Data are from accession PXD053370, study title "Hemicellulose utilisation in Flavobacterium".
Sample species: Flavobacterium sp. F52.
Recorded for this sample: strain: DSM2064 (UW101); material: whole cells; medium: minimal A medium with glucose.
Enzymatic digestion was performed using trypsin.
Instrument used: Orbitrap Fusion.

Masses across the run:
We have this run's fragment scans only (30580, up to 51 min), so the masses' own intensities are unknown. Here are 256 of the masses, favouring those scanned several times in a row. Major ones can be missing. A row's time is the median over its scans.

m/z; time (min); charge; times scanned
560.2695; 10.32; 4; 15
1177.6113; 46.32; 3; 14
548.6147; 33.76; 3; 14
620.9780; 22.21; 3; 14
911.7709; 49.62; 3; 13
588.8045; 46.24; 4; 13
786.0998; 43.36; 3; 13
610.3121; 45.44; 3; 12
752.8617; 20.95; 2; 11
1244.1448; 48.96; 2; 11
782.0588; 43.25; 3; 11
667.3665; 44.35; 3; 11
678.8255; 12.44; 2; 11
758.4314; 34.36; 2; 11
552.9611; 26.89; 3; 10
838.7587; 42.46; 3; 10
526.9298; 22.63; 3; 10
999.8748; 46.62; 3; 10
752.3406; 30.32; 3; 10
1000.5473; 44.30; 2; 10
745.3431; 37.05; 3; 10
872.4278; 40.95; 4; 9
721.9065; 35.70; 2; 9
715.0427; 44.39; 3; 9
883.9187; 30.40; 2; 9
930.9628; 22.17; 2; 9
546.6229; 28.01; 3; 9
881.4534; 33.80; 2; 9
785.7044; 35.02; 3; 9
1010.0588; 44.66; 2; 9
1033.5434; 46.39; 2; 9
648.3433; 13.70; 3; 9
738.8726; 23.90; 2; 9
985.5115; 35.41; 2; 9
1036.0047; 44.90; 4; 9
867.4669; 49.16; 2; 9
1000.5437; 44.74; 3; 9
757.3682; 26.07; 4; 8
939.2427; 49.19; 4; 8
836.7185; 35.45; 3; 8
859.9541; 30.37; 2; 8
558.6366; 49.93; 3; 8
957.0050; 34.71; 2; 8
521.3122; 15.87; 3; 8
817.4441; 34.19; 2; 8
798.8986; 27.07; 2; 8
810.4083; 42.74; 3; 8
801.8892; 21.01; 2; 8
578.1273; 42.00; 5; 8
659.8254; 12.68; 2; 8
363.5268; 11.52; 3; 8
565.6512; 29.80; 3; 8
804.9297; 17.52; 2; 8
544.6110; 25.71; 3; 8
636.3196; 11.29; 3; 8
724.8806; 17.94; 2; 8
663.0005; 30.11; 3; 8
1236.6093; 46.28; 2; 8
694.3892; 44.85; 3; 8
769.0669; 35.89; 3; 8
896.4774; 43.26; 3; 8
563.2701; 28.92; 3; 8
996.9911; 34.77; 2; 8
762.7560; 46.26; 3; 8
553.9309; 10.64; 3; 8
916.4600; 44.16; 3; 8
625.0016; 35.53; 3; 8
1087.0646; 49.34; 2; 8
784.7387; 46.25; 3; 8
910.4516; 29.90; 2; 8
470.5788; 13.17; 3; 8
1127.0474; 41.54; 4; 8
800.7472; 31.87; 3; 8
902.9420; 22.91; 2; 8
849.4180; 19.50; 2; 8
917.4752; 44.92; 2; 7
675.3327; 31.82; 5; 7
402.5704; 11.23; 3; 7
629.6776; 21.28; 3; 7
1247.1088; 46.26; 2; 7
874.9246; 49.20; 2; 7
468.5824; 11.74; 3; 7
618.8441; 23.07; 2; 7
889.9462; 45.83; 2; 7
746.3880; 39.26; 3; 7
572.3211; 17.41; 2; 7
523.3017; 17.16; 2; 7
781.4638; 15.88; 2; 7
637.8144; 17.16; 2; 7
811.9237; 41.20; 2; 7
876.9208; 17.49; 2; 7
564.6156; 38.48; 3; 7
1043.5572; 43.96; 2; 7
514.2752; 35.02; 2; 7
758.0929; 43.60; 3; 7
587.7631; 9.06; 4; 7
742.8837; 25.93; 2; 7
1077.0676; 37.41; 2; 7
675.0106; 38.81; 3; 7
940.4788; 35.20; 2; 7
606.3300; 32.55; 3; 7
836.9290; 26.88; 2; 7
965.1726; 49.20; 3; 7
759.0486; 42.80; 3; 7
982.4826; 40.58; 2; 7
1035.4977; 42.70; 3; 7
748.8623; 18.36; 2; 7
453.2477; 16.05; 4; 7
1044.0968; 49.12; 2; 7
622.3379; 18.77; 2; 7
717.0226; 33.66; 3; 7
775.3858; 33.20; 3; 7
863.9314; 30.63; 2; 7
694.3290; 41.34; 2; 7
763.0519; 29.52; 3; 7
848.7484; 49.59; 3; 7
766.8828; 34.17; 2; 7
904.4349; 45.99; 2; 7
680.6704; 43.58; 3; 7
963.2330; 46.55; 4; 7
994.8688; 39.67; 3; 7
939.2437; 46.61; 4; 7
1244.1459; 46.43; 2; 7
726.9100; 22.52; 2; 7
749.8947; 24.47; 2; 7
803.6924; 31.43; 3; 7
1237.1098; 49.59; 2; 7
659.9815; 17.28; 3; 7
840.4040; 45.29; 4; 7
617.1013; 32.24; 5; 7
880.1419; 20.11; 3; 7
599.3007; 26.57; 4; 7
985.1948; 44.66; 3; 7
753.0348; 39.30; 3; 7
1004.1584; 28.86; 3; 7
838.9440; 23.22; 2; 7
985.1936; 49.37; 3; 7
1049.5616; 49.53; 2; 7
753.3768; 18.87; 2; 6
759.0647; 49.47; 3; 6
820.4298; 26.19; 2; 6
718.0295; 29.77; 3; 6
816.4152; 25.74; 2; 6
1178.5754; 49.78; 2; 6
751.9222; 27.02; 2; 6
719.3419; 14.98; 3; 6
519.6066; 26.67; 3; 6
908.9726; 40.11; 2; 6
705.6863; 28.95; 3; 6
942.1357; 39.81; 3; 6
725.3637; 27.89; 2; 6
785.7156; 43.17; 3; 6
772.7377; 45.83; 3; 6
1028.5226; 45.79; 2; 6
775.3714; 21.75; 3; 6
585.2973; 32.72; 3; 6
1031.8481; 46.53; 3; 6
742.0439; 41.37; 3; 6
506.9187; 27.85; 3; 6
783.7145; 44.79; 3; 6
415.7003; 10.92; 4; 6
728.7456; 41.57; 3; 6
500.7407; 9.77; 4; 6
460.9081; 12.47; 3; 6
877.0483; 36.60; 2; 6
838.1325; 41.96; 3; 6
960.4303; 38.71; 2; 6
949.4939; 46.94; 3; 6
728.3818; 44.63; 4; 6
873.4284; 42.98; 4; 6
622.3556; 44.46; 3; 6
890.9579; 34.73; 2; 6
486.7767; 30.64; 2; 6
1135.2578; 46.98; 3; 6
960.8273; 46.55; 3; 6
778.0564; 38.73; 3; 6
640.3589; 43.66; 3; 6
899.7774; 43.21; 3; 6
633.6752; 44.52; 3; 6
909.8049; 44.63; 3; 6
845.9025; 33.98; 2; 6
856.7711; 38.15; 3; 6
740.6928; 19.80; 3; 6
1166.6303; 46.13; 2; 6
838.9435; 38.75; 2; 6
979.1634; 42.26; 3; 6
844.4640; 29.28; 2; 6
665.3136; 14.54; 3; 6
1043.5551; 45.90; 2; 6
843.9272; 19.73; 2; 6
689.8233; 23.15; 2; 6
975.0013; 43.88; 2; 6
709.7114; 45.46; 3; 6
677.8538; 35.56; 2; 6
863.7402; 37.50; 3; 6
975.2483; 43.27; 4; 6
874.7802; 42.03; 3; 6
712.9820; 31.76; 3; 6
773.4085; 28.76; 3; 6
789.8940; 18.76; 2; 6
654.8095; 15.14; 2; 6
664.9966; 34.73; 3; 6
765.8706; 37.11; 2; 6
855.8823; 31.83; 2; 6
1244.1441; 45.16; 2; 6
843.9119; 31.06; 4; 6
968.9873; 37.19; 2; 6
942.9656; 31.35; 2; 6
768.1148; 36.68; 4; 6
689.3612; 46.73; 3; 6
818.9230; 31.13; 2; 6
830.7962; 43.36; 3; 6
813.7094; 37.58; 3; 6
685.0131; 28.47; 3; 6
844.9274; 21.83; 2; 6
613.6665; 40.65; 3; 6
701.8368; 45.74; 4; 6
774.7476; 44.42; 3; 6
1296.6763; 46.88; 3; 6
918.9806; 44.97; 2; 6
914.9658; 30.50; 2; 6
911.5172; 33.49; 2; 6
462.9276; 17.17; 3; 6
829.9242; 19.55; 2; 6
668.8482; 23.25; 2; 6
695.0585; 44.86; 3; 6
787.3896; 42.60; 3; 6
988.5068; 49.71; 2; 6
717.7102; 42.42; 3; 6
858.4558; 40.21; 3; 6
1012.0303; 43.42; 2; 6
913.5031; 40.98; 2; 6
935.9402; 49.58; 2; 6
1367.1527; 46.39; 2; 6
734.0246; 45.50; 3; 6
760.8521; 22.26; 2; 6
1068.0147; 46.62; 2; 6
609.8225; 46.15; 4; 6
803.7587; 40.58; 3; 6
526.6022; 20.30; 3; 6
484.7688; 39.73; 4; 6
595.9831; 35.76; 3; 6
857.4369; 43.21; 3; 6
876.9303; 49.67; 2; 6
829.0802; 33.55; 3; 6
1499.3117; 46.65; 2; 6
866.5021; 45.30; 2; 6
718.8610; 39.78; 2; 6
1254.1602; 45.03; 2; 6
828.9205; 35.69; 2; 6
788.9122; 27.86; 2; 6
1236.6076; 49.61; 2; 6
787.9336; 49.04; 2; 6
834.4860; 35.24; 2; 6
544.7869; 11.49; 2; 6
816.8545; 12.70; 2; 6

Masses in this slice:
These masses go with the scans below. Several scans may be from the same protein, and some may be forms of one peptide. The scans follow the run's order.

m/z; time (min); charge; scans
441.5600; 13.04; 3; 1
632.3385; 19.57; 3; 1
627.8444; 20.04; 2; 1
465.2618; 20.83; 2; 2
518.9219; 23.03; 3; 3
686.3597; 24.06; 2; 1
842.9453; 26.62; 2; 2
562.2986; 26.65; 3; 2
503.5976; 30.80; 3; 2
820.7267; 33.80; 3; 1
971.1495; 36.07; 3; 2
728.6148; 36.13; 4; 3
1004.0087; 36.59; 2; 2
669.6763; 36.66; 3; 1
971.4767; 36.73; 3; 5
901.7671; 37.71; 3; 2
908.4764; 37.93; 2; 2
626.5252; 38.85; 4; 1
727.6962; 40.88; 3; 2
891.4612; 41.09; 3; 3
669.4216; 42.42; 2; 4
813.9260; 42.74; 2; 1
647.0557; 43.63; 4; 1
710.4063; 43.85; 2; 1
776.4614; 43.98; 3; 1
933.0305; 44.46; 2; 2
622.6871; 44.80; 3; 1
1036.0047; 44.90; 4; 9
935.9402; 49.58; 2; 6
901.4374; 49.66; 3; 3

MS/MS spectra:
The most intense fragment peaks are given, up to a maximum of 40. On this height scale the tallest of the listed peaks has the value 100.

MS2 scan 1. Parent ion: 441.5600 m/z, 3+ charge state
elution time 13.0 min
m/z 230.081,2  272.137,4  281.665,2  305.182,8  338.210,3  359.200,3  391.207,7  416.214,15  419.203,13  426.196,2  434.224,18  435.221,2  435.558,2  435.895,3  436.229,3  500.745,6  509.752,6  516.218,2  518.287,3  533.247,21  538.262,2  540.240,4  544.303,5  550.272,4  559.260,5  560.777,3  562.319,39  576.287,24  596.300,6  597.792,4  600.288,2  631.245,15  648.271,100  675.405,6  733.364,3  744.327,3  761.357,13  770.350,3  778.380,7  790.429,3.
Labelled peaks: {"305.182": "y3+", "434.224": "y4+", "562.319": "y5+", "281.665": "y5++", "675.405": "y6+", "790.429": "y7+", "272.137": "b2+", "419.203": "b3+", "533.247": "b4+", "648.271": "b5+", "761.357": "b6+", "509.752": "b8++", "416.214": "y4-H2O+", "544.303": "y5-H2O+", "516.218": "b4-NH3+", "631.245": "b5-NH3+", "744.327": "b6-NH3+", "436.229": "b7-H2O++", "500.745": "b8-H2O++", "391.207": "a3+", "733.364": "a6+", "435.558": "p-H2O+++", "435.895": "p-H2O+++ isotope"}
Likeliest peptide: RDFNDIKETGK, very high, 99%

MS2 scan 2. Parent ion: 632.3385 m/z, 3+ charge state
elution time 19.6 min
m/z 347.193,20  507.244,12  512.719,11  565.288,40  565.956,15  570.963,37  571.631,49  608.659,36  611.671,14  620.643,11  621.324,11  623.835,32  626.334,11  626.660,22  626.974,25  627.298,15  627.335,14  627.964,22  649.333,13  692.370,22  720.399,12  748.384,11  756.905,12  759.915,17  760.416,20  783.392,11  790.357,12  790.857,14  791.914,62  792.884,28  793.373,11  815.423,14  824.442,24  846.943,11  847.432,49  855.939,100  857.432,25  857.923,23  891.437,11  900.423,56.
Labelled peaks: {"347.193": "y3+", "720.399": "y6+", "623.835": "y11++", "692.370": "y12++", "791.914": "y14++", "855.939": "y15++", "570.963": "y15+++", "608.659": "y16+++", "649.333": "b6+", "759.915": "y14-CH4SO++", "783.392": "y14-NH3++", "846.943": "y15-H2O++", "847.432": "y15-NH3++", "626.334": "p-H2O+++", "626.660": "p-NH3+++", "760.416": "y14-CH4SO++ isotope"}
Likeliest peptide: ALQAQHPDKSVM[Oxidation]LIAEK, high, 90%

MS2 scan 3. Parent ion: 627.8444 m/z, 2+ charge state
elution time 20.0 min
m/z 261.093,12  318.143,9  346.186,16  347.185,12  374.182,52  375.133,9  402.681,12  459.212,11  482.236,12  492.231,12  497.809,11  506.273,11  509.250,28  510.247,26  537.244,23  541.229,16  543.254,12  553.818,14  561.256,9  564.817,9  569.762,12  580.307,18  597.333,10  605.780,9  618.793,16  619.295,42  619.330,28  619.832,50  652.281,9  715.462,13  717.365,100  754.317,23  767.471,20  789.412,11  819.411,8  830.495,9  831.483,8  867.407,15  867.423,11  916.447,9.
Labelled peaks: {"767.471": "y6+", "497.809": "y8++", "261.093": "b2+", "375.133": "b3+", "754.317": "b6+", "867.407": "b7+", "553.818": "y9-NH3++", "482.236": "b8-NH3++", "619.330": "p-NH3++"}
Likeliest peptide: MENLHEILKK, very high, 99%

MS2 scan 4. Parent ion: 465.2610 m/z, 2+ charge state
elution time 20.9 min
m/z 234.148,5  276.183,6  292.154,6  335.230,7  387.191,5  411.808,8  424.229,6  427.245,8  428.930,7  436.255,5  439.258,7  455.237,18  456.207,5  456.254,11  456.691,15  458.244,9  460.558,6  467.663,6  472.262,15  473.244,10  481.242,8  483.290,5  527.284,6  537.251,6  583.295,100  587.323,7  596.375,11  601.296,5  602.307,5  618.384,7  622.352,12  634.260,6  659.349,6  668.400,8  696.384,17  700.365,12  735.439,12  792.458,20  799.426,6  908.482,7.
Labelled peaks: {"234.148": "y2+", "622.352": "y5+", "735.439": "y6+", "792.458": "y7+", "455.237": "b4+", "583.295": "b5+", "292.154": "b5++", "696.384": "b6+", "427.245": "a4+", "456.254": "p-H2O++"}
Likeliest peptide: HGIFQISK, very high, 99%

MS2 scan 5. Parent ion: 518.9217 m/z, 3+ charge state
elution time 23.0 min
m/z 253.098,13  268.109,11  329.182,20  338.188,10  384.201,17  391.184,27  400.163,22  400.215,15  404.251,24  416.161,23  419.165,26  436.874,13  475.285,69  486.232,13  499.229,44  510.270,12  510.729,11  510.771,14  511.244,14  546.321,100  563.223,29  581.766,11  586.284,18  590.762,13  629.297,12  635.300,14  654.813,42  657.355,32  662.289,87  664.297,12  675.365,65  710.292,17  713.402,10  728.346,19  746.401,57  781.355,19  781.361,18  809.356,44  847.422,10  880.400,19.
Labelled peaks: {"404.251": "y3+", "475.285": "y4+", "546.321": "y5+", "675.365": "y6+", "338.188": "y6++", "746.401": "y7+", "586.284": "y10++", "654.813": "y11++", "436.874": "y11+++", "728.346": "y12++", "384.201": "b3+", "499.229": "b4+", "662.289": "b5+", "809.356": "b6+", "880.400": "b7+", "657.355": "y6-H2O+", "329.182": "y6-H2O++", "781.361": "a6+", "400.163": "internal FHD", "400.215": "internal EAAK", "563.223": "internal FHDY"}
Likeliest peptide: VFHDYFAEAAKEK, very high, 99%

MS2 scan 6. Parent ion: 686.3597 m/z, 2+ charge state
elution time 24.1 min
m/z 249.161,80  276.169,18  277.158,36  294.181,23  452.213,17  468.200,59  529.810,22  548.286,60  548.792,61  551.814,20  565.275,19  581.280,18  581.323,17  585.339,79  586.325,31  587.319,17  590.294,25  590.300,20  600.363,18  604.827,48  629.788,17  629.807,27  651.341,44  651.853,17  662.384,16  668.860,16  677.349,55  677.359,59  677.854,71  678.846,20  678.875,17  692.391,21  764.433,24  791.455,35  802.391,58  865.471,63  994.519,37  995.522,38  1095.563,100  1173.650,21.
Labelled peaks: {"294.181": "y2+", "651.341": "y5+", "764.433": "y6+", "865.471": "y7+", "994.519": "y8+", "1095.563": "y9+", "548.286": "y9++", "604.827": "y10++", "277.158": "b2+", "276.169": "y2-H2O+", "249.161": "a2+", "677.359": "p-H2O++", "677.854": "p-NH3++", "548.792": "y9++ isotope", "995.522": "y8+ isotope"}
Likeliest peptide: YITETLNKDFK, very high, 99%

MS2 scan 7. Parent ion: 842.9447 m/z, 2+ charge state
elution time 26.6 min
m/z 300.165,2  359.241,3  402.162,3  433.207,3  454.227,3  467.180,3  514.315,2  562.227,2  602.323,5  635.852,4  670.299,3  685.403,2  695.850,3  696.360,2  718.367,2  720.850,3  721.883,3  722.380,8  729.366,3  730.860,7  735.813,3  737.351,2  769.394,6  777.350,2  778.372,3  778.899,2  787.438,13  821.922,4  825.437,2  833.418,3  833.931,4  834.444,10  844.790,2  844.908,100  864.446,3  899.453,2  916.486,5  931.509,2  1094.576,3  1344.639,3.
Labelled peaks: {"359.241": "y3+", "602.323": "y5+", "787.438": "y7+", "916.486": "y8+", "635.852": "y11++", "721.883": "y13++", "769.394": "b7+", "899.453": "y8-NH3+", "833.931": "p-H2O++", "834.444": "p-NH3++"}
Likeliest peptide: LEGDQLLEGKQDALR, high, 90%

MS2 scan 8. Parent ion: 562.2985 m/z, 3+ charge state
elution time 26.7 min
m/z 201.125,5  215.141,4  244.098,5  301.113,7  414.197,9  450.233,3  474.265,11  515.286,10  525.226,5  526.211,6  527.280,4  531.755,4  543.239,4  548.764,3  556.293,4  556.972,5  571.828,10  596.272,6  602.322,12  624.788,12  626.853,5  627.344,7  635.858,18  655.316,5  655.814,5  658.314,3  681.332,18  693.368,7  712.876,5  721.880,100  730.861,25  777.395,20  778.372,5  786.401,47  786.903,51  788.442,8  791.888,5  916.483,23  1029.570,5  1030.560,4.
Same neutral mass as scan 7, in a different charge state and at about the same time. Recurring here: scan 7's y5+, y8+, y11++ and y13++.
Labelled peaks: {"474.265": "y4+", "602.322": "y5+", "916.483": "y8+", "1029.570": "y9+", "515.286": "y9++", "571.828": "y10++", "635.858": "y11++", "693.368": "y12++", "721.880": "y13++", "786.401": "y14++", "543.239": "b5+", "450.233": "y8-NH3++", "626.853": "y11-H2O++", "627.344": "y11-NH3++", "712.876": "y13-H2O++", "777.395": "y14-H2O++", "525.226": "b5-H2O+", "526.211": "b5-NH3+", "655.316": "b12-NH3++", "556.293": "p-H2O+++", "301.113": "internal GDQ", "414.197": "internal GDQL", "655.814": "b12-NH3++ isotope", "786.903": "y14++ isotope"}
Likeliest peptide: LEGDQLLEGKQDALR, very high, 99%

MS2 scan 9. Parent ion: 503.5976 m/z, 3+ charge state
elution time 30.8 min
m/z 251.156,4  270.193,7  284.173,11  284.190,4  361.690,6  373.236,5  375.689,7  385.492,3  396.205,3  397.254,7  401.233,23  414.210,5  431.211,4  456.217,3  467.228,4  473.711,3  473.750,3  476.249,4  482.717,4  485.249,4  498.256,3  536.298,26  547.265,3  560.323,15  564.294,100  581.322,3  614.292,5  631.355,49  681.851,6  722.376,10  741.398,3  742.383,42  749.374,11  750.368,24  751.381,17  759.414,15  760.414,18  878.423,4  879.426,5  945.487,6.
Labelled peaks: {"284.173": "y2+", "397.254": "y3+", "560.323": "y4+", "631.355": "y5+", "759.414": "y6+", "945.487": "y7+", "270.193": "b2+", "401.233": "b3+", "564.294": "b4+", "750.368": "b5+", "375.689": "b5++", "878.423": "b6+", "681.851": "b10++", "742.383": "y6-NH3+", "547.265": "b4-NH3+", "431.211": "b6-NH3++", "373.236": "a3+", "536.298": "a4+", "722.376": "a5+", "414.210": "internal YLH", "476.249": "internal QAYL", "485.249": "internal AYLH"}
Likeliest peptide: RLMYWQAYLHK, very high, 99%

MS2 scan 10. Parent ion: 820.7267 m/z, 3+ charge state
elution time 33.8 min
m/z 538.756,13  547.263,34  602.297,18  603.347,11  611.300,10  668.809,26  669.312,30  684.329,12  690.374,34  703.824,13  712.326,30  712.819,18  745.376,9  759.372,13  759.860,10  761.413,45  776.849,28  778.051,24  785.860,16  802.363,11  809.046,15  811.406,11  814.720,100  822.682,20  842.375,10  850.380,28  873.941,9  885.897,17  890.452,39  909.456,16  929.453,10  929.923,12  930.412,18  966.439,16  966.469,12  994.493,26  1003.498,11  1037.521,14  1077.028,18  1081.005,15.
Labelled peaks: {"603.347": "y5+", "690.374": "y6+", "761.413": "y7+", "890.452": "y8+", "1037.521": "y9+", "684.329": "y12++", "1081.005": "y19++", "547.263": "b10++", "611.300": "b11++", "668.809": "b12++", "712.326": "b13++", "785.860": "b14++", "850.380": "b15++", "885.897": "b16++", "538.756": "b10-NH3++", "602.297": "b11-H2O++", "703.824": "b13-NH3++", "776.849": "b14-H2O++", "814.720": "p-H2O+++", "669.312": "b12++ isotope"}
Likeliest peptide: EGIDDAKHNLQDSFEASSEVLR, high, 90%

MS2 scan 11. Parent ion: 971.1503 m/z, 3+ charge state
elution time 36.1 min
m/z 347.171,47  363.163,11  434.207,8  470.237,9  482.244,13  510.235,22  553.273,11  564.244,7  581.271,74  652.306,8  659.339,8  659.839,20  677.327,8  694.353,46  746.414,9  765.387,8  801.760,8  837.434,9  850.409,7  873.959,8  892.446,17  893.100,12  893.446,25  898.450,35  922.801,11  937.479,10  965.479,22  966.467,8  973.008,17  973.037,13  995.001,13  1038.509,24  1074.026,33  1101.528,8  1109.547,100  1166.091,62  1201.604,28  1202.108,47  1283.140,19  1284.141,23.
Labelled peaks: {"746.414": "y6+", "659.339": "y12++", "837.434": "y15++", "937.479": "y17++", "995.001": "y18++", "1074.026": "y20++", "1109.547": "y21++", "1166.091": "y22++", "1201.604": "y23++", "1283.140": "y24++", "898.450": "y25+++", "347.171": "b3+", "510.235": "b4+", "581.271": "b5+", "694.353": "b6+", "765.387": "b7+", "564.244": "b5-NH3+", "677.327": "b6-NH3+", "553.273": "a5+", "965.479": "p-NH3+++", "363.163": "internal AQY", "1202.108": "y23++ isotope"}
Likeliest peptide: FAQYAIAASDEAIKDAGLTNDNIDKTR, high, 90%

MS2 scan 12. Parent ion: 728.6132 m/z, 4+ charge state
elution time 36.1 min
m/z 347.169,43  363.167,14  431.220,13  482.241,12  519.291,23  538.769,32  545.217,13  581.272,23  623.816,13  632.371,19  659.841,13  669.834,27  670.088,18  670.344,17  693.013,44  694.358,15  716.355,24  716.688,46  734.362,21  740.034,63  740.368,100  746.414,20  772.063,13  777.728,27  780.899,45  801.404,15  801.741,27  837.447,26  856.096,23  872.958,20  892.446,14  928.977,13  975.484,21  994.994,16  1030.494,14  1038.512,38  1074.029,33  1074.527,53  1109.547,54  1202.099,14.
Same neutral mass as scan 11, at another charge and at about the same time. Recurring here: scan 11's b3+, b5+, b6+, y6+, y15++, y18++, y20++ and y21++.
Labelled peaks: {"519.291": "y4+", "632.371": "y5+", "746.414": "y6+", "431.220": "y7++", "975.484": "y8+", "538.769": "y9++", "623.816": "y11++", "780.899": "y14++", "837.447": "y15++", "872.958": "y16++", "994.994": "y18++", "1038.512": "y19++", "1074.029": "y20++", "716.355": "y20+++", "1109.547": "y21++", "740.034": "y21+++", "777.728": "y22+++", "801.404": "y23+++", "347.169": "b3+", "581.272": "b5+", "694.358": "b6+", "740.368": "b14++", "928.977": "y17-NH3++", "363.167": "internal AQY", "716.688": "y20+++ isotope", "801.741": "y23+++ isotope", "1074.527": "y20++ isotope"}
Likeliest peptide: FAQYAIAASDEAIKDAGLTNDNIDKTR, very high, 99%

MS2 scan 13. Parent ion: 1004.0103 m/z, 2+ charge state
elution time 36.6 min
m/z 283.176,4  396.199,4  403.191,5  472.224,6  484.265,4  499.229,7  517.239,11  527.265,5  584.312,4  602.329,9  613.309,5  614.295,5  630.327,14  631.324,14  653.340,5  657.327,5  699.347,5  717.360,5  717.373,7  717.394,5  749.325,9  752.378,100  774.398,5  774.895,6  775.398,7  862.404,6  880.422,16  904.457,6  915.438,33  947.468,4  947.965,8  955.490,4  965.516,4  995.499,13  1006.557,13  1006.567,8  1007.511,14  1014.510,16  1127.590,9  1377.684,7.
Labelled peaks: {"527.265": "y4+", "752.378": "y7+", "915.438": "y8+", "1014.510": "y9+", "1127.590": "y10+", "1377.684": "y12+", "774.398": "y14++", "947.468": "y17++", "517.239": "b5+", "630.327": "b6+", "717.360": "b7+", "880.422": "b8+", "396.199": "y3-NH3+", "499.229": "b5-H2O+", "699.347": "b7-H2O+", "862.404": "b8-H2O+", "602.329": "a6+", "995.499": "p-NH3++", "774.895": "y14++ isotope", "775.398": "y14++ 2nd isotope", "947.965": "y17++ isotope"}
Likeliest peptide: ISQMGLSYLVYPGANHTR, very high, 99%

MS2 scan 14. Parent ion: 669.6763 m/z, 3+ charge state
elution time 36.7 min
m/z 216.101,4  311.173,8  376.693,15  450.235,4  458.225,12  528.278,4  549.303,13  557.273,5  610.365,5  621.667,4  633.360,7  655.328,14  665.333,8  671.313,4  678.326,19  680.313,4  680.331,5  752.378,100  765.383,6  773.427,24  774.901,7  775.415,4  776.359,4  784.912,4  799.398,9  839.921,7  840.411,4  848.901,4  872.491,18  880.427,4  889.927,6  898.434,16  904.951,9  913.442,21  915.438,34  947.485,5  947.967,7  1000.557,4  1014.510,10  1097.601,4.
Same neutral mass as scan 13, at another charge and at about the same time. The peaks in common include that scan's b8+, y7+, y8+ and y9+.
Labelled peaks: {"655.328": "y6+", "752.378": "y7+", "376.693": "y7++", "915.438": "y8+", "458.225": "y8++", "1014.510": "y9+", "839.921": "y15++", "880.427": "b8+", "311.173": "b3-H2O+"}
Likeliest peptide: ISQMGLSYLVYPGANHTR, high, 90%

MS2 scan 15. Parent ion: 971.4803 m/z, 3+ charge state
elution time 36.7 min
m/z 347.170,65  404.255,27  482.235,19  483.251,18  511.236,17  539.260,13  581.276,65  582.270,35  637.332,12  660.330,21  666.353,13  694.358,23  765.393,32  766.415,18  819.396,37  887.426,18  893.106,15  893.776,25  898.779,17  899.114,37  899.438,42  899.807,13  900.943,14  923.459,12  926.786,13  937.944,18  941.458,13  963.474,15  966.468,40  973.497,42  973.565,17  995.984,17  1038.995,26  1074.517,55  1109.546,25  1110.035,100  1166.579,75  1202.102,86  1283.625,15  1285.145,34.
Labelled peaks: {"404.255": "y3+", "539.260": "y9++", "1038.995": "y19++", "1074.517": "y20++", "1110.035": "y21++", "1166.579": "y22++", "1202.102": "y23++", "1283.625": "y24++", "898.779": "y25+++", "347.170": "b3+", "581.276": "b5+", "694.358": "b6+", "765.393": "b7+", "923.459": "b9+", "819.396": "b8-NH3+", "899.114": "y25+++ isotope"}
Likeliest peptide: FAQYAIAASDEAIKDAGLTNDN[Deamidated]IDKTR, low, 45% or FAQYAIAASDEAIKDAGLTN[Deamidated]DNIDKTR, very low, 35%
Same sequence; the site is what is uncertain.

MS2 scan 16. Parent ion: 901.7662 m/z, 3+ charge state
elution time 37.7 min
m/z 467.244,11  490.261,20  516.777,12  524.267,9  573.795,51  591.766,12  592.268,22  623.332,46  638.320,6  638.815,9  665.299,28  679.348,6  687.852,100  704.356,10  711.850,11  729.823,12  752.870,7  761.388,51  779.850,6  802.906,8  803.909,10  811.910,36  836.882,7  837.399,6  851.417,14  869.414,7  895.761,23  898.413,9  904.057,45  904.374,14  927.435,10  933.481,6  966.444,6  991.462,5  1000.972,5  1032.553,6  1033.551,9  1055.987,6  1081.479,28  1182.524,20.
Labelled peaks: {"490.261": "y4+", "704.356": "y6+", "851.417": "y7+", "966.444": "y8+", "1081.479": "y9+", "1182.524": "y10+", "591.766": "y10++", "665.299": "y11++", "729.823": "y12++", "933.481": "b10+", "467.244": "b10++", "1032.553": "b11+", "516.777": "b11++", "573.795": "b12++", "623.332": "b13++", "687.852": "b14++", "761.388": "b15++", "811.910": "b16++", "752.870": "b15-NH3++", "802.906": "b16-H2O++", "991.462": "b19-H2O++", "895.761": "p-H2O+++"}
Likeliest peptide: VPVVGGHSEAVNVEFTN[Deamidated]DFDVSEVR, high, 90%

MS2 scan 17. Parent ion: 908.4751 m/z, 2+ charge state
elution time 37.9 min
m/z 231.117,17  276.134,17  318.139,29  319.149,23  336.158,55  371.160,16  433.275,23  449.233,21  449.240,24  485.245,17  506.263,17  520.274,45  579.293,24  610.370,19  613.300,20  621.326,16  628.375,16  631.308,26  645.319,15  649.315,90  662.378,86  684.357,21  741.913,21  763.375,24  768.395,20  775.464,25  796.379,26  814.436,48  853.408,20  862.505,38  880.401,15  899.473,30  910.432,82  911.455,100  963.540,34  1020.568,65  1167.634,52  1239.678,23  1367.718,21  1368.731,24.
Labelled peaks: {"433.275": "y4+", "662.378": "y6+", "775.464": "y7+", "862.505": "y8+", "963.540": "y9+", "1020.568": "y10+", "1167.634": "y11+", "1367.718": "y13+", "684.357": "y13++", "814.436": "y15++", "336.158": "b3+", "449.240": "b4+", "649.315": "b6+", "796.379": "b7+", "853.408": "b8+", "318.139": "b3-H2O+", "631.308": "b6-H2O+", "621.326": "a6+", "768.395": "a7+", "899.473": "p-H2O++", "276.134": "internal AFG", "1368.731": "y13+ isotope"}
Likeliest peptide: STFIEAFGTSLTQTGKK, very high, 98%

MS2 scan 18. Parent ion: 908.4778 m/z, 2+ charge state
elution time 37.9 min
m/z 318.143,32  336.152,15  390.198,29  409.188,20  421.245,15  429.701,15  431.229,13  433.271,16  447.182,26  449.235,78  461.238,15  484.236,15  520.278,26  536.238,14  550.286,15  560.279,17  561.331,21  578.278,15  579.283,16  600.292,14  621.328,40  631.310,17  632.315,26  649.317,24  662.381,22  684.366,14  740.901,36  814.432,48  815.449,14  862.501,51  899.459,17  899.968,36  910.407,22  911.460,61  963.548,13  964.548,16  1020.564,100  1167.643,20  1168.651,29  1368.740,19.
Same precursor as scan 17 and at about the same time. Recurring here: that scan's y4+, y6+, y8+, y9+, y10+, y11+, y13++ and y15++.
Labelled peaks: {"433.271": "y4+", "561.331": "y5+", "662.381": "y6+", "862.501": "y8+", "963.548": "y9+", "1020.564": "y10+", "1167.643": "y11+", "684.366": "y13++", "740.901": "y14++", "814.432": "y15++", "336.152": "b3+", "449.235": "b4+", "578.278": "b5+", "649.317": "b6+", "318.143": "b3-H2O+", "431.229": "b4-H2O+", "560.279": "b5-H2O+", "631.310": "b6-H2O+", "421.245": "a4+", "550.286": "a5+", "899.459": "p-H2O++", "899.968": "p-NH3++", "390.198": "internal FIE", "461.238": "internal FIEA"}
Likeliest peptide: STFIEAFGTSLTQTGKK, very high, 99%

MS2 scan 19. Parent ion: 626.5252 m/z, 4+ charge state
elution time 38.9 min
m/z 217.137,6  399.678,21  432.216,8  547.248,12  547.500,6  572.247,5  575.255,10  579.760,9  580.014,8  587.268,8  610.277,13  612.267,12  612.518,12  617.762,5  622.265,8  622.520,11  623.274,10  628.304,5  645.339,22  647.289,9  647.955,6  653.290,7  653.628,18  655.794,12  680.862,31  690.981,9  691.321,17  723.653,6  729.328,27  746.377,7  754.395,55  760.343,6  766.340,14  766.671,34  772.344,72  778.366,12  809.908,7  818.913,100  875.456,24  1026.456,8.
Labelled peaks: {"432.216": "y3+", "547.248": "y4+", "399.678": "y6++", "1026.456": "y8+", "587.268": "y9++", "655.794": "y10++", "610.277": "y14+++", "653.290": "y15+++", "690.981": "y16+++", "729.328": "y17+++", "772.344": "y18+++", "612.267": "y19++++", "647.289": "y10-NH3++", "622.265": "p-NH3++++", "612.518": "y19++++ isotope", "622.520": "p-NH3++++ isotope", "691.321": "y16+++ isotope"}
Likeliest peptide: GMEDIEHHMLHFLDNHDEQR, very high, 99%

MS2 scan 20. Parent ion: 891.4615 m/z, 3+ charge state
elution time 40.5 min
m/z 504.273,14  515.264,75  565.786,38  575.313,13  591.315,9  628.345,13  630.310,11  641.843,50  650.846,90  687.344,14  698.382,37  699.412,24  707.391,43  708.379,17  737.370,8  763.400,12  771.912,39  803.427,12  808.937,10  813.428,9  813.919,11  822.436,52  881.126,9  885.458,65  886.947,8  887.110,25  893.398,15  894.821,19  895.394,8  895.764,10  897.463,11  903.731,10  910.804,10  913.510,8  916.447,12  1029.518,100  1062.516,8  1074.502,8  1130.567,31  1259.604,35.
Labelled peaks: {"504.273": "y4+", "575.313": "y5+", "803.427": "y7+", "1029.518": "y9+", "515.264": "y9++", "1130.567": "y10+", "565.786": "y10++", "1259.604": "y11+", "630.310": "y11++", "737.370": "y13++", "699.412": "b7+", "913.510": "b9+", "650.846": "b13++", "707.391": "b14++", "771.912": "b15++", "822.436": "b16++", "591.315": "b12-H2O++", "641.843": "b13-H2O++", "698.382": "b14-H2O++", "763.400": "b15-NH3++", "813.428": "b16-H2O++", "813.919": "b16-NH3++", "885.458": "p-H2O+++"}
Likeliest peptide: KVMVGAIDVATNTIETPEEVADTLR, high, 90%

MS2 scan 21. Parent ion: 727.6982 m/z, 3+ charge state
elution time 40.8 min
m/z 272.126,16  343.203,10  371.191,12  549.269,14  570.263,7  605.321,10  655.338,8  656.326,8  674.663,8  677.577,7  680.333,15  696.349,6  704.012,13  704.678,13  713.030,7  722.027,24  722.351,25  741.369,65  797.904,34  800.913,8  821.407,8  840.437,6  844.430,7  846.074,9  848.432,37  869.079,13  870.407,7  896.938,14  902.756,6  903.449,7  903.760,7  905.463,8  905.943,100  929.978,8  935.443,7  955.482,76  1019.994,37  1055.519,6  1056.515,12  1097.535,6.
Labelled peaks: none made
Likeliest peptide: no reliable match

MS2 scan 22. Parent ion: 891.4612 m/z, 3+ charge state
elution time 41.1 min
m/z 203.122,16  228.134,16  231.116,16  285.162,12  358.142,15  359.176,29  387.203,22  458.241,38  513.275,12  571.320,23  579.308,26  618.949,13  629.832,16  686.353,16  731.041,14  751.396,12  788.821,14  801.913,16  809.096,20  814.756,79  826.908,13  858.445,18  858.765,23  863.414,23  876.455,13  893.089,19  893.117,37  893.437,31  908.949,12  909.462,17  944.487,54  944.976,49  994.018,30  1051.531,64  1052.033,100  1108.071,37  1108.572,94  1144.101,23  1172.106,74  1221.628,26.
Labelled peaks: {"579.308": "y10++", "629.832": "y11++", "858.445": "y15++", "944.487": "y17++", "994.018": "y18++", "1051.531": "y19++", "1108.071": "y20++", "1172.106": "y22++", "1221.628": "y23++", "814.756": "y23+++", "231.116": "b2+", "387.203": "b4+", "458.241": "b5+", "571.320": "b6+", "686.353": "b7+", "203.122": "a2+", "228.134": "internal VGA", "1052.033": "y19++ isotope", "1108.572": "y20++ isotope"}
Likeliest peptide: VMVGAIDVATNTIETPEEVADTLRK, high, 90%

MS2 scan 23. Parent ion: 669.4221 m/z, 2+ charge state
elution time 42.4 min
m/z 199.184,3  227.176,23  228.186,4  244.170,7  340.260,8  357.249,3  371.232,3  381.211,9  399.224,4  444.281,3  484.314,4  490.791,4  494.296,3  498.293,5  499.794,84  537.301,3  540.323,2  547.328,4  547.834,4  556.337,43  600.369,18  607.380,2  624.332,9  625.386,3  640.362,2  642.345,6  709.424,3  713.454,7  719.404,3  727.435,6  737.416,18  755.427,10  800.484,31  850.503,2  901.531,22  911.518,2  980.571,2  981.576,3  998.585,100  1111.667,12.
Labelled peaks: {"357.249": "y3+", "444.281": "y4+", "600.369": "y6+", "713.454": "y7+", "800.484": "y8+", "901.531": "y9+", "998.585": "y10+", "499.794": "y10++", "1111.667": "y11+", "556.337": "y11++", "227.176": "b2+", "340.260": "b3+", "625.386": "b6+", "980.571": "y10-H2O+", "490.791": "y10-H2O++", "547.328": "y11-H2O++", "607.380": "b6-H2O+", "399.224": "internal LPTS", "498.293": "internal PTSIV", "547.834": "y11-H2O++ isotope", "981.576": "y10-H2O+ isotope"}
Likeliest peptide: LLLPTSIVGSLPK, very high, 99%

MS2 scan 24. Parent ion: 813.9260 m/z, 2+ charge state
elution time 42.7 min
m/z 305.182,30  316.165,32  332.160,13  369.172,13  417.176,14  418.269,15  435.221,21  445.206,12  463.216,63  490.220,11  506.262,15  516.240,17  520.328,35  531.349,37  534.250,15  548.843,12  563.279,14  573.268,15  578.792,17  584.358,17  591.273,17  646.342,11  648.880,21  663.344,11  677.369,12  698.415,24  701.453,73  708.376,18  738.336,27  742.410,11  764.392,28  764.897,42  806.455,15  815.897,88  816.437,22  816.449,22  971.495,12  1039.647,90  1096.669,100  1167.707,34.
Labelled peaks: {"738.336": "y7+", "764.392": "y14++", "663.344": "b6+", "764.897": "y14++ isotope"}
Likeliest peptide: VPGVYFLLGGSNFEK, low, 60%

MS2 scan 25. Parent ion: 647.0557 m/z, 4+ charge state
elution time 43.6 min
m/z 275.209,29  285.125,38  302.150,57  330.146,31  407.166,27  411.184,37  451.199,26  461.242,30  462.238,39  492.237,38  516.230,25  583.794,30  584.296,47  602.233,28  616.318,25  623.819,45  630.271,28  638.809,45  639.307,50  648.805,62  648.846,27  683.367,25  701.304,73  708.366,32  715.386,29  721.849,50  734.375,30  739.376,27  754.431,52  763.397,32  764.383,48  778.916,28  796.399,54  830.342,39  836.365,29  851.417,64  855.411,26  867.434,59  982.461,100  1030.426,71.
Labelled peaks: {"275.209": "y2+", "796.399": "y6+", "867.434": "y7+", "982.461": "y8+", "583.794": "y10++", "721.849": "y12++", "630.271": "b5+", "701.304": "b6+", "830.342": "b7+", "451.199": "b8++", "1030.426": "b9+", "639.307": "y11-H2O++"}
Likeliest peptide: VMDHFAEAELFEALDAMNFEKK, very high, 99%

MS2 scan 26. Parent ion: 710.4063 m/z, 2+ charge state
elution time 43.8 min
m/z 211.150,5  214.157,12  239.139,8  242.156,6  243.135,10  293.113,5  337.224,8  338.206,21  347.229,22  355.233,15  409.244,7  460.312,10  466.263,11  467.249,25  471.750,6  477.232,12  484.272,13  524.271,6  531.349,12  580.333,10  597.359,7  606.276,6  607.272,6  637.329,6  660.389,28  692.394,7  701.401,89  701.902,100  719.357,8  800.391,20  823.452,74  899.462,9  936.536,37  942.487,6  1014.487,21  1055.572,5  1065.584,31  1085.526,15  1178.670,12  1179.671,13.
Labelled peaks: {"347.229": "y3+", "460.312": "y4+", "531.349": "y5+", "660.389": "y6+", "823.452": "y7+", "936.536": "y8+", "1065.584": "y9+", "1178.670": "y10+", "355.233": "b3+", "484.272": "b4+", "597.359": "b5+", "337.224": "b3-H2O+", "338.206": "b3-NH3+", "466.263": "b4-H2O+", "467.249": "b4-NH3+", "580.333": "b5-NH3+", "942.487": "b8-H2O+", "1055.572": "b9-H2O+", "214.157": "a2+", "701.401": "p-H2O++", "701.902": "p-NH3++", "243.135": "internal LE", "293.113": "internal YE", "477.232": "internal LYEA", "1179.671": "y10+ isotope"}
Likeliest peptide: QLLELYEAILSK, very high, 99%

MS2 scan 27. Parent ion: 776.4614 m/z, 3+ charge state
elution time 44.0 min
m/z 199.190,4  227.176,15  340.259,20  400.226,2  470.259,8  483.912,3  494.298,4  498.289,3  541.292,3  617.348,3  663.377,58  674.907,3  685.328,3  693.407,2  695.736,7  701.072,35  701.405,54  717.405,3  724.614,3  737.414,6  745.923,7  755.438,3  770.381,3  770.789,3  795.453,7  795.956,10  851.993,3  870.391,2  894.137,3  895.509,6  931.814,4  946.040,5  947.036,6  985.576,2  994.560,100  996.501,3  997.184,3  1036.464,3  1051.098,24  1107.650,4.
Compared with scan 23, the neutral mass is about 989.53 Da heavier. Shared peaks include scan 23's b2+ and b3+. Shifted by that mass, divided by the ion's charge: that scan's y10++ to 994.560 (y19++ here), y11++ to 1051.098 (y20++ here).
Labelled peaks: {"470.259": "y4+", "541.292": "y5+", "617.348": "y11++", "717.405": "y13++", "745.923": "y14++", "795.453": "y15++", "851.993": "y16++", "895.509": "y17++", "946.040": "y18++", "994.560": "y19++", "663.377": "y19+++", "1051.098": "y20++", "701.072": "y20+++", "1107.650": "y21++", "227.176": "b2+", "340.259": "b3+", "737.414": "y14-NH3++", "770.789": "p-NH3+++", "498.289": "internal PTSIV", "693.407": "internal PKPAWL", "701.405": "y20+++ isotope", "795.956": "y15++ isotope"}
Likeliest peptide: LLLPTSIVGSLPKPAWLAPPEK, very high, 99%

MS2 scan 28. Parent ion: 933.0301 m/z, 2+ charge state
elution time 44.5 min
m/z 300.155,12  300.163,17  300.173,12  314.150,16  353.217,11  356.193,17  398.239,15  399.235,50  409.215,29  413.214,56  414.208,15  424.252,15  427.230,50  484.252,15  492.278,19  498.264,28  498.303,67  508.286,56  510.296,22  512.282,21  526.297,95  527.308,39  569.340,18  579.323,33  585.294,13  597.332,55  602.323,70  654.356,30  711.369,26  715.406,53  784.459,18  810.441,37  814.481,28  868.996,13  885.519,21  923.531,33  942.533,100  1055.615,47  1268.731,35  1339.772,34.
Labelled peaks: {"602.323": "y6+", "715.406": "y7+", "814.481": "y8+", "885.519": "y9+", "942.533": "y10+", "1055.615": "y11+", "1268.731": "y14+", "1339.772": "y15+", "868.996": "y20++", "356.193": "b5+", "427.230": "b6+", "526.297": "b7+", "597.332": "b8+", "654.356": "b9+", "711.369": "b10+", "810.441": "b11+", "923.531": "b12+", "585.294": "y6-NH3+", "569.340": "y12-NH3++", "409.215": "b6-H2O+", "508.286": "b7-H2O+", "579.323": "b8-H2O+", "399.235": "a6+", "498.303": "a7+"}
Likeliest peptide: GAGIGAVAGGVIGAVLGNNLGK, high, 90% or GAGIGAVAGGVIGGILGNNLGK, very low, 5%
The fragments do not clearly separate these candidates.

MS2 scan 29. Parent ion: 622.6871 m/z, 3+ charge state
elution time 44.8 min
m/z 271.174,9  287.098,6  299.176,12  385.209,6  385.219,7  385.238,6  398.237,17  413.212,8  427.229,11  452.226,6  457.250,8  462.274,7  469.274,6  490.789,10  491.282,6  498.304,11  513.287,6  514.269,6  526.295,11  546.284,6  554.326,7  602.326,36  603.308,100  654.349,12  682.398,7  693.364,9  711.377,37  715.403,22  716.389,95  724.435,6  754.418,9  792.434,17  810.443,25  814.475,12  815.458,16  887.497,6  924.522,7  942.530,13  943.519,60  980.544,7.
Against scan 28, the neutral mass is about 0.99 Da heavier. Recurring here: scan 28's b6+, b7+, b9+, b10+ and b11+. Shifted by that mass: scan 28's y6+ to 603.308, y7+ to 716.389, y8+ to 815.458, y10+ to 943.519.
Labelled peaks: {"546.284": "y5+", "603.308": "y6+", "716.389": "y7+", "815.458": "y8+", "943.519": "y10+", "299.176": "b4+", "427.229": "b6+", "526.295": "b7+", "654.349": "b9+", "711.377": "b10+", "810.443": "b11+", "980.544": "b13+", "693.364": "b10-H2O+", "792.434": "b11-H2O+", "271.174": "a4+", "498.304": "a7+", "287.098": "internal GNN[Deamidated]"}
Likeliest peptide: GAGIGAVAGGVIGAVLGNN[Deamidated]LGK, low, 50% or GAGIGAVAGGVIGAVLGN[Deamidated]NLGK, low, 45%
Same sequence; the site is what is uncertain.

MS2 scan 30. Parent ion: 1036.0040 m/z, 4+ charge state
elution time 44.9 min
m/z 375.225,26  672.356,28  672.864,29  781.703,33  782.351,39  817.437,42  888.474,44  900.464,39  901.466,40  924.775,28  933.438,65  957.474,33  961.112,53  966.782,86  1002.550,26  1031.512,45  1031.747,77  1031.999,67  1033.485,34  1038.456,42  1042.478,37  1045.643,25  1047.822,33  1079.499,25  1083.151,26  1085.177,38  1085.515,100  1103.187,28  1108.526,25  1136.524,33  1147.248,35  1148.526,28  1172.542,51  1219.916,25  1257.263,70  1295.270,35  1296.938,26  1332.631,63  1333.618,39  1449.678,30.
Labelled peaks: none made
Likeliest peptide: unassigned

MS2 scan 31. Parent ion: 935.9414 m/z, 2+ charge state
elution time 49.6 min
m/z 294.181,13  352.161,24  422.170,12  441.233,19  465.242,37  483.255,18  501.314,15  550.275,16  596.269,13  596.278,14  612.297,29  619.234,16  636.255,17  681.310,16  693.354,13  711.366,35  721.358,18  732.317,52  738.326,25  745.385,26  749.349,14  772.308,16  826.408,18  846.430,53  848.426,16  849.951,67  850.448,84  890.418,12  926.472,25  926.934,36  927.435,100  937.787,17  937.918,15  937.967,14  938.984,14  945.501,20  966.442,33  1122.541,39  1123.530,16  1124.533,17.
Labelled peaks: {"550.275": "y4+", "681.310": "y5+", "738.326": "y6+", "966.442": "y8+", "1122.541": "y10+", "636.255": "b5+", "749.349": "b6+", "619.234": "b5-NH3+", "732.317": "b6-NH3+", "926.934": "p-H2O++", "927.435": "p-NH3++"}
Likeliest peptide: QYETNIGVDLGMFNNR, high, 90%
Likely co-fragmented peptide: GNPTIEVDVVTENGVLGR (2+), giving b5+ 483.255, y5+ 501.314, b6+ 612.297, b7+ 711.366

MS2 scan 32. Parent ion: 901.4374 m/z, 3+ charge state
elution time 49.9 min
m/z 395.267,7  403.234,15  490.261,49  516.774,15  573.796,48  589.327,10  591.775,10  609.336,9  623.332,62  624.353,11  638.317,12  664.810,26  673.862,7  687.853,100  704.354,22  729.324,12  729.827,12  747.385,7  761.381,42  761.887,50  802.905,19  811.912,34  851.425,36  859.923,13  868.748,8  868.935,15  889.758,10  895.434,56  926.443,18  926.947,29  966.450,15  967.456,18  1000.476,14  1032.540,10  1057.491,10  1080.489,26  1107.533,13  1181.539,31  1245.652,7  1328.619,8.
Compared with scan 16, the neutral mass is about 0.99 Da lighter. The peaks in common include that scan's b13++, b14++, b15++, b16++, y4+, y6+, y7+ and y8+. Shifted by that mass, divided by the ion's charge: scan 16's y9+ to 1080.489, y10+ to 1181.539, y11++ to 664.810, y12++ to 729.324.
Labelled peaks: {"403.234": "y3+", "490.261": "y4+", "589.327": "y5+", "704.354": "y6+", "851.425": "y7+", "966.450": "y8+", "1080.489": "y9+", "1181.539": "y10+", "1328.619": "y11+", "664.810": "y11++", "729.324": "y12++", "395.267": "b4+", "1032.540": "b11+", "516.774": "b11++", "573.796": "b12++", "1245.652": "b13+", "623.332": "b13++", "687.853": "b14++", "761.381": "b15++", "811.912": "b16++", "868.935": "b17++", "926.443": "b18++", "1057.491": "b20++", "802.905": "b16-H2O++", "859.923": "b17-H2O++", "895.434": "p-H2O+++", "729.827": "y12++ isotope", "761.887": "b15++ isotope", "926.947": "b18++ isotope", "967.456": "y8+ isotope"}
Likeliest peptide: VPVVGGHSEAVNVEFTNDFDVSEVR, very high, 99%

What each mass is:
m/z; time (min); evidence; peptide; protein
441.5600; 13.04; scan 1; RDFNDIKETGK; -
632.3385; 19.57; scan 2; ALQAQHPDKSVM[Oxidation]LIAEK; -
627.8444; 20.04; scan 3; MENLHEILKK; -
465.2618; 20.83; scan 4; HGIFQISK; -
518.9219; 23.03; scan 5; VFHDYFAEAAKEK; -
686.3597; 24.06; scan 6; YITETLNKDFK; -
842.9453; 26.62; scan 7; LEGDQLLEGKQDALR; 5-methyltetrahydropteroyltriglutamate--homocysteine methyltransferase (A0ABY0LU14)
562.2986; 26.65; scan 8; LEGDQLLEGKQDALR; 5-methyltetrahydropteroyltriglutamate--homocysteine methyltransferase (A0ABY0LU14)
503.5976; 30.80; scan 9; RLMYWQAYLHK; HD domain-containing protein (A0ABY0LNK8)
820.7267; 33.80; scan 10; EGIDDAKHNLQDSFEASSEVLR; -
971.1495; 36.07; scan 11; FAQYAIAASDEAIKDAGLTNDNIDKTR; -
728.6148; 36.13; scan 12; FAQYAIAASDEAIKDAGLTNDNIDKTR; -
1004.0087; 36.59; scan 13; ISQMGLSYLVYPGANHTR; HD domain-containing protein (A0ABY0LNK8)
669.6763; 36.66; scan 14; ISQMGLSYLVYPGANHTR; HD domain-containing protein (A0ABY0LNK8)
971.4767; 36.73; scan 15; FAQYAIAASDEAIKDAGLTNDN[Deamidated]IDKTR (only a guess); -
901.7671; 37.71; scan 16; VPVVGGHSEAVNVEFTN[Deamidated]DFDVSEVR; -
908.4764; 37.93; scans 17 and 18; STFIEAFGTSLTQTGKK; -
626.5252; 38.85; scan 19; GMEDIEHHMLHFLDNHDEQR; -
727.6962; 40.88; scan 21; unknown; -
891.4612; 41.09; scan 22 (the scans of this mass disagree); VMVGAIDVATNTIETPEEVADTLRK; 5-methyltetrahydropteroyltriglutamate--homocysteine methyltransferase (A0ABY0LU14)
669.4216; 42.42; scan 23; LLLPTSIVGSLPK; 5-methyltetrahydropteroyltriglutamate--homocysteine methyltransferase (A0ABY0LU14)
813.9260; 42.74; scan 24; VPGVYFLLGGSNFEK (uncertain); -
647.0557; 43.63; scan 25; VMDHFAEAELFEALDAMNFEKK; -
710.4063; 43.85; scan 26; QLLELYEAILSK; NUDIX hydrolase (A0A444W216)
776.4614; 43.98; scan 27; LLLPTSIVGSLPKPAWLAPPEK; 5-methyltetrahydropteroyltriglutamate--homocysteine methyltransferase (A0ABY0LU14)
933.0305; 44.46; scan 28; GAGIGAVAGGVIGAVLGNNLGK; -
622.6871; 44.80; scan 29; GAGIGAVAGGVIGAVLGNN[Deamidated]LGK (site uncertain); -
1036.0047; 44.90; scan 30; unknown; -
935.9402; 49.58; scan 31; QYETNIGVDLGMFNNR; -
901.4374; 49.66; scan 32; VPVVGGHSEAVNVEFTNDFDVSEVR; -

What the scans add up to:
- Scans 7, 8, 20, 22, 23 and 27: 5 peptides of 5-methyltetrahydropteroyltriglutamate--homocysteine methyltransferase (SAMN02927916_2785, A0ABY0LU14, Flavobacterium anhuiense). These scans cover residues 4-25, 32-46 and 272-297 of its 357 residues.
- Scans 9, 13 and 14: 2 peptides of HD domain-containing protein (SAMN02927916_2075, A0ABY0LNK8, Flavobacterium anhuiense). These scans cover residues 40-57 and 217-227 of its 409 residues.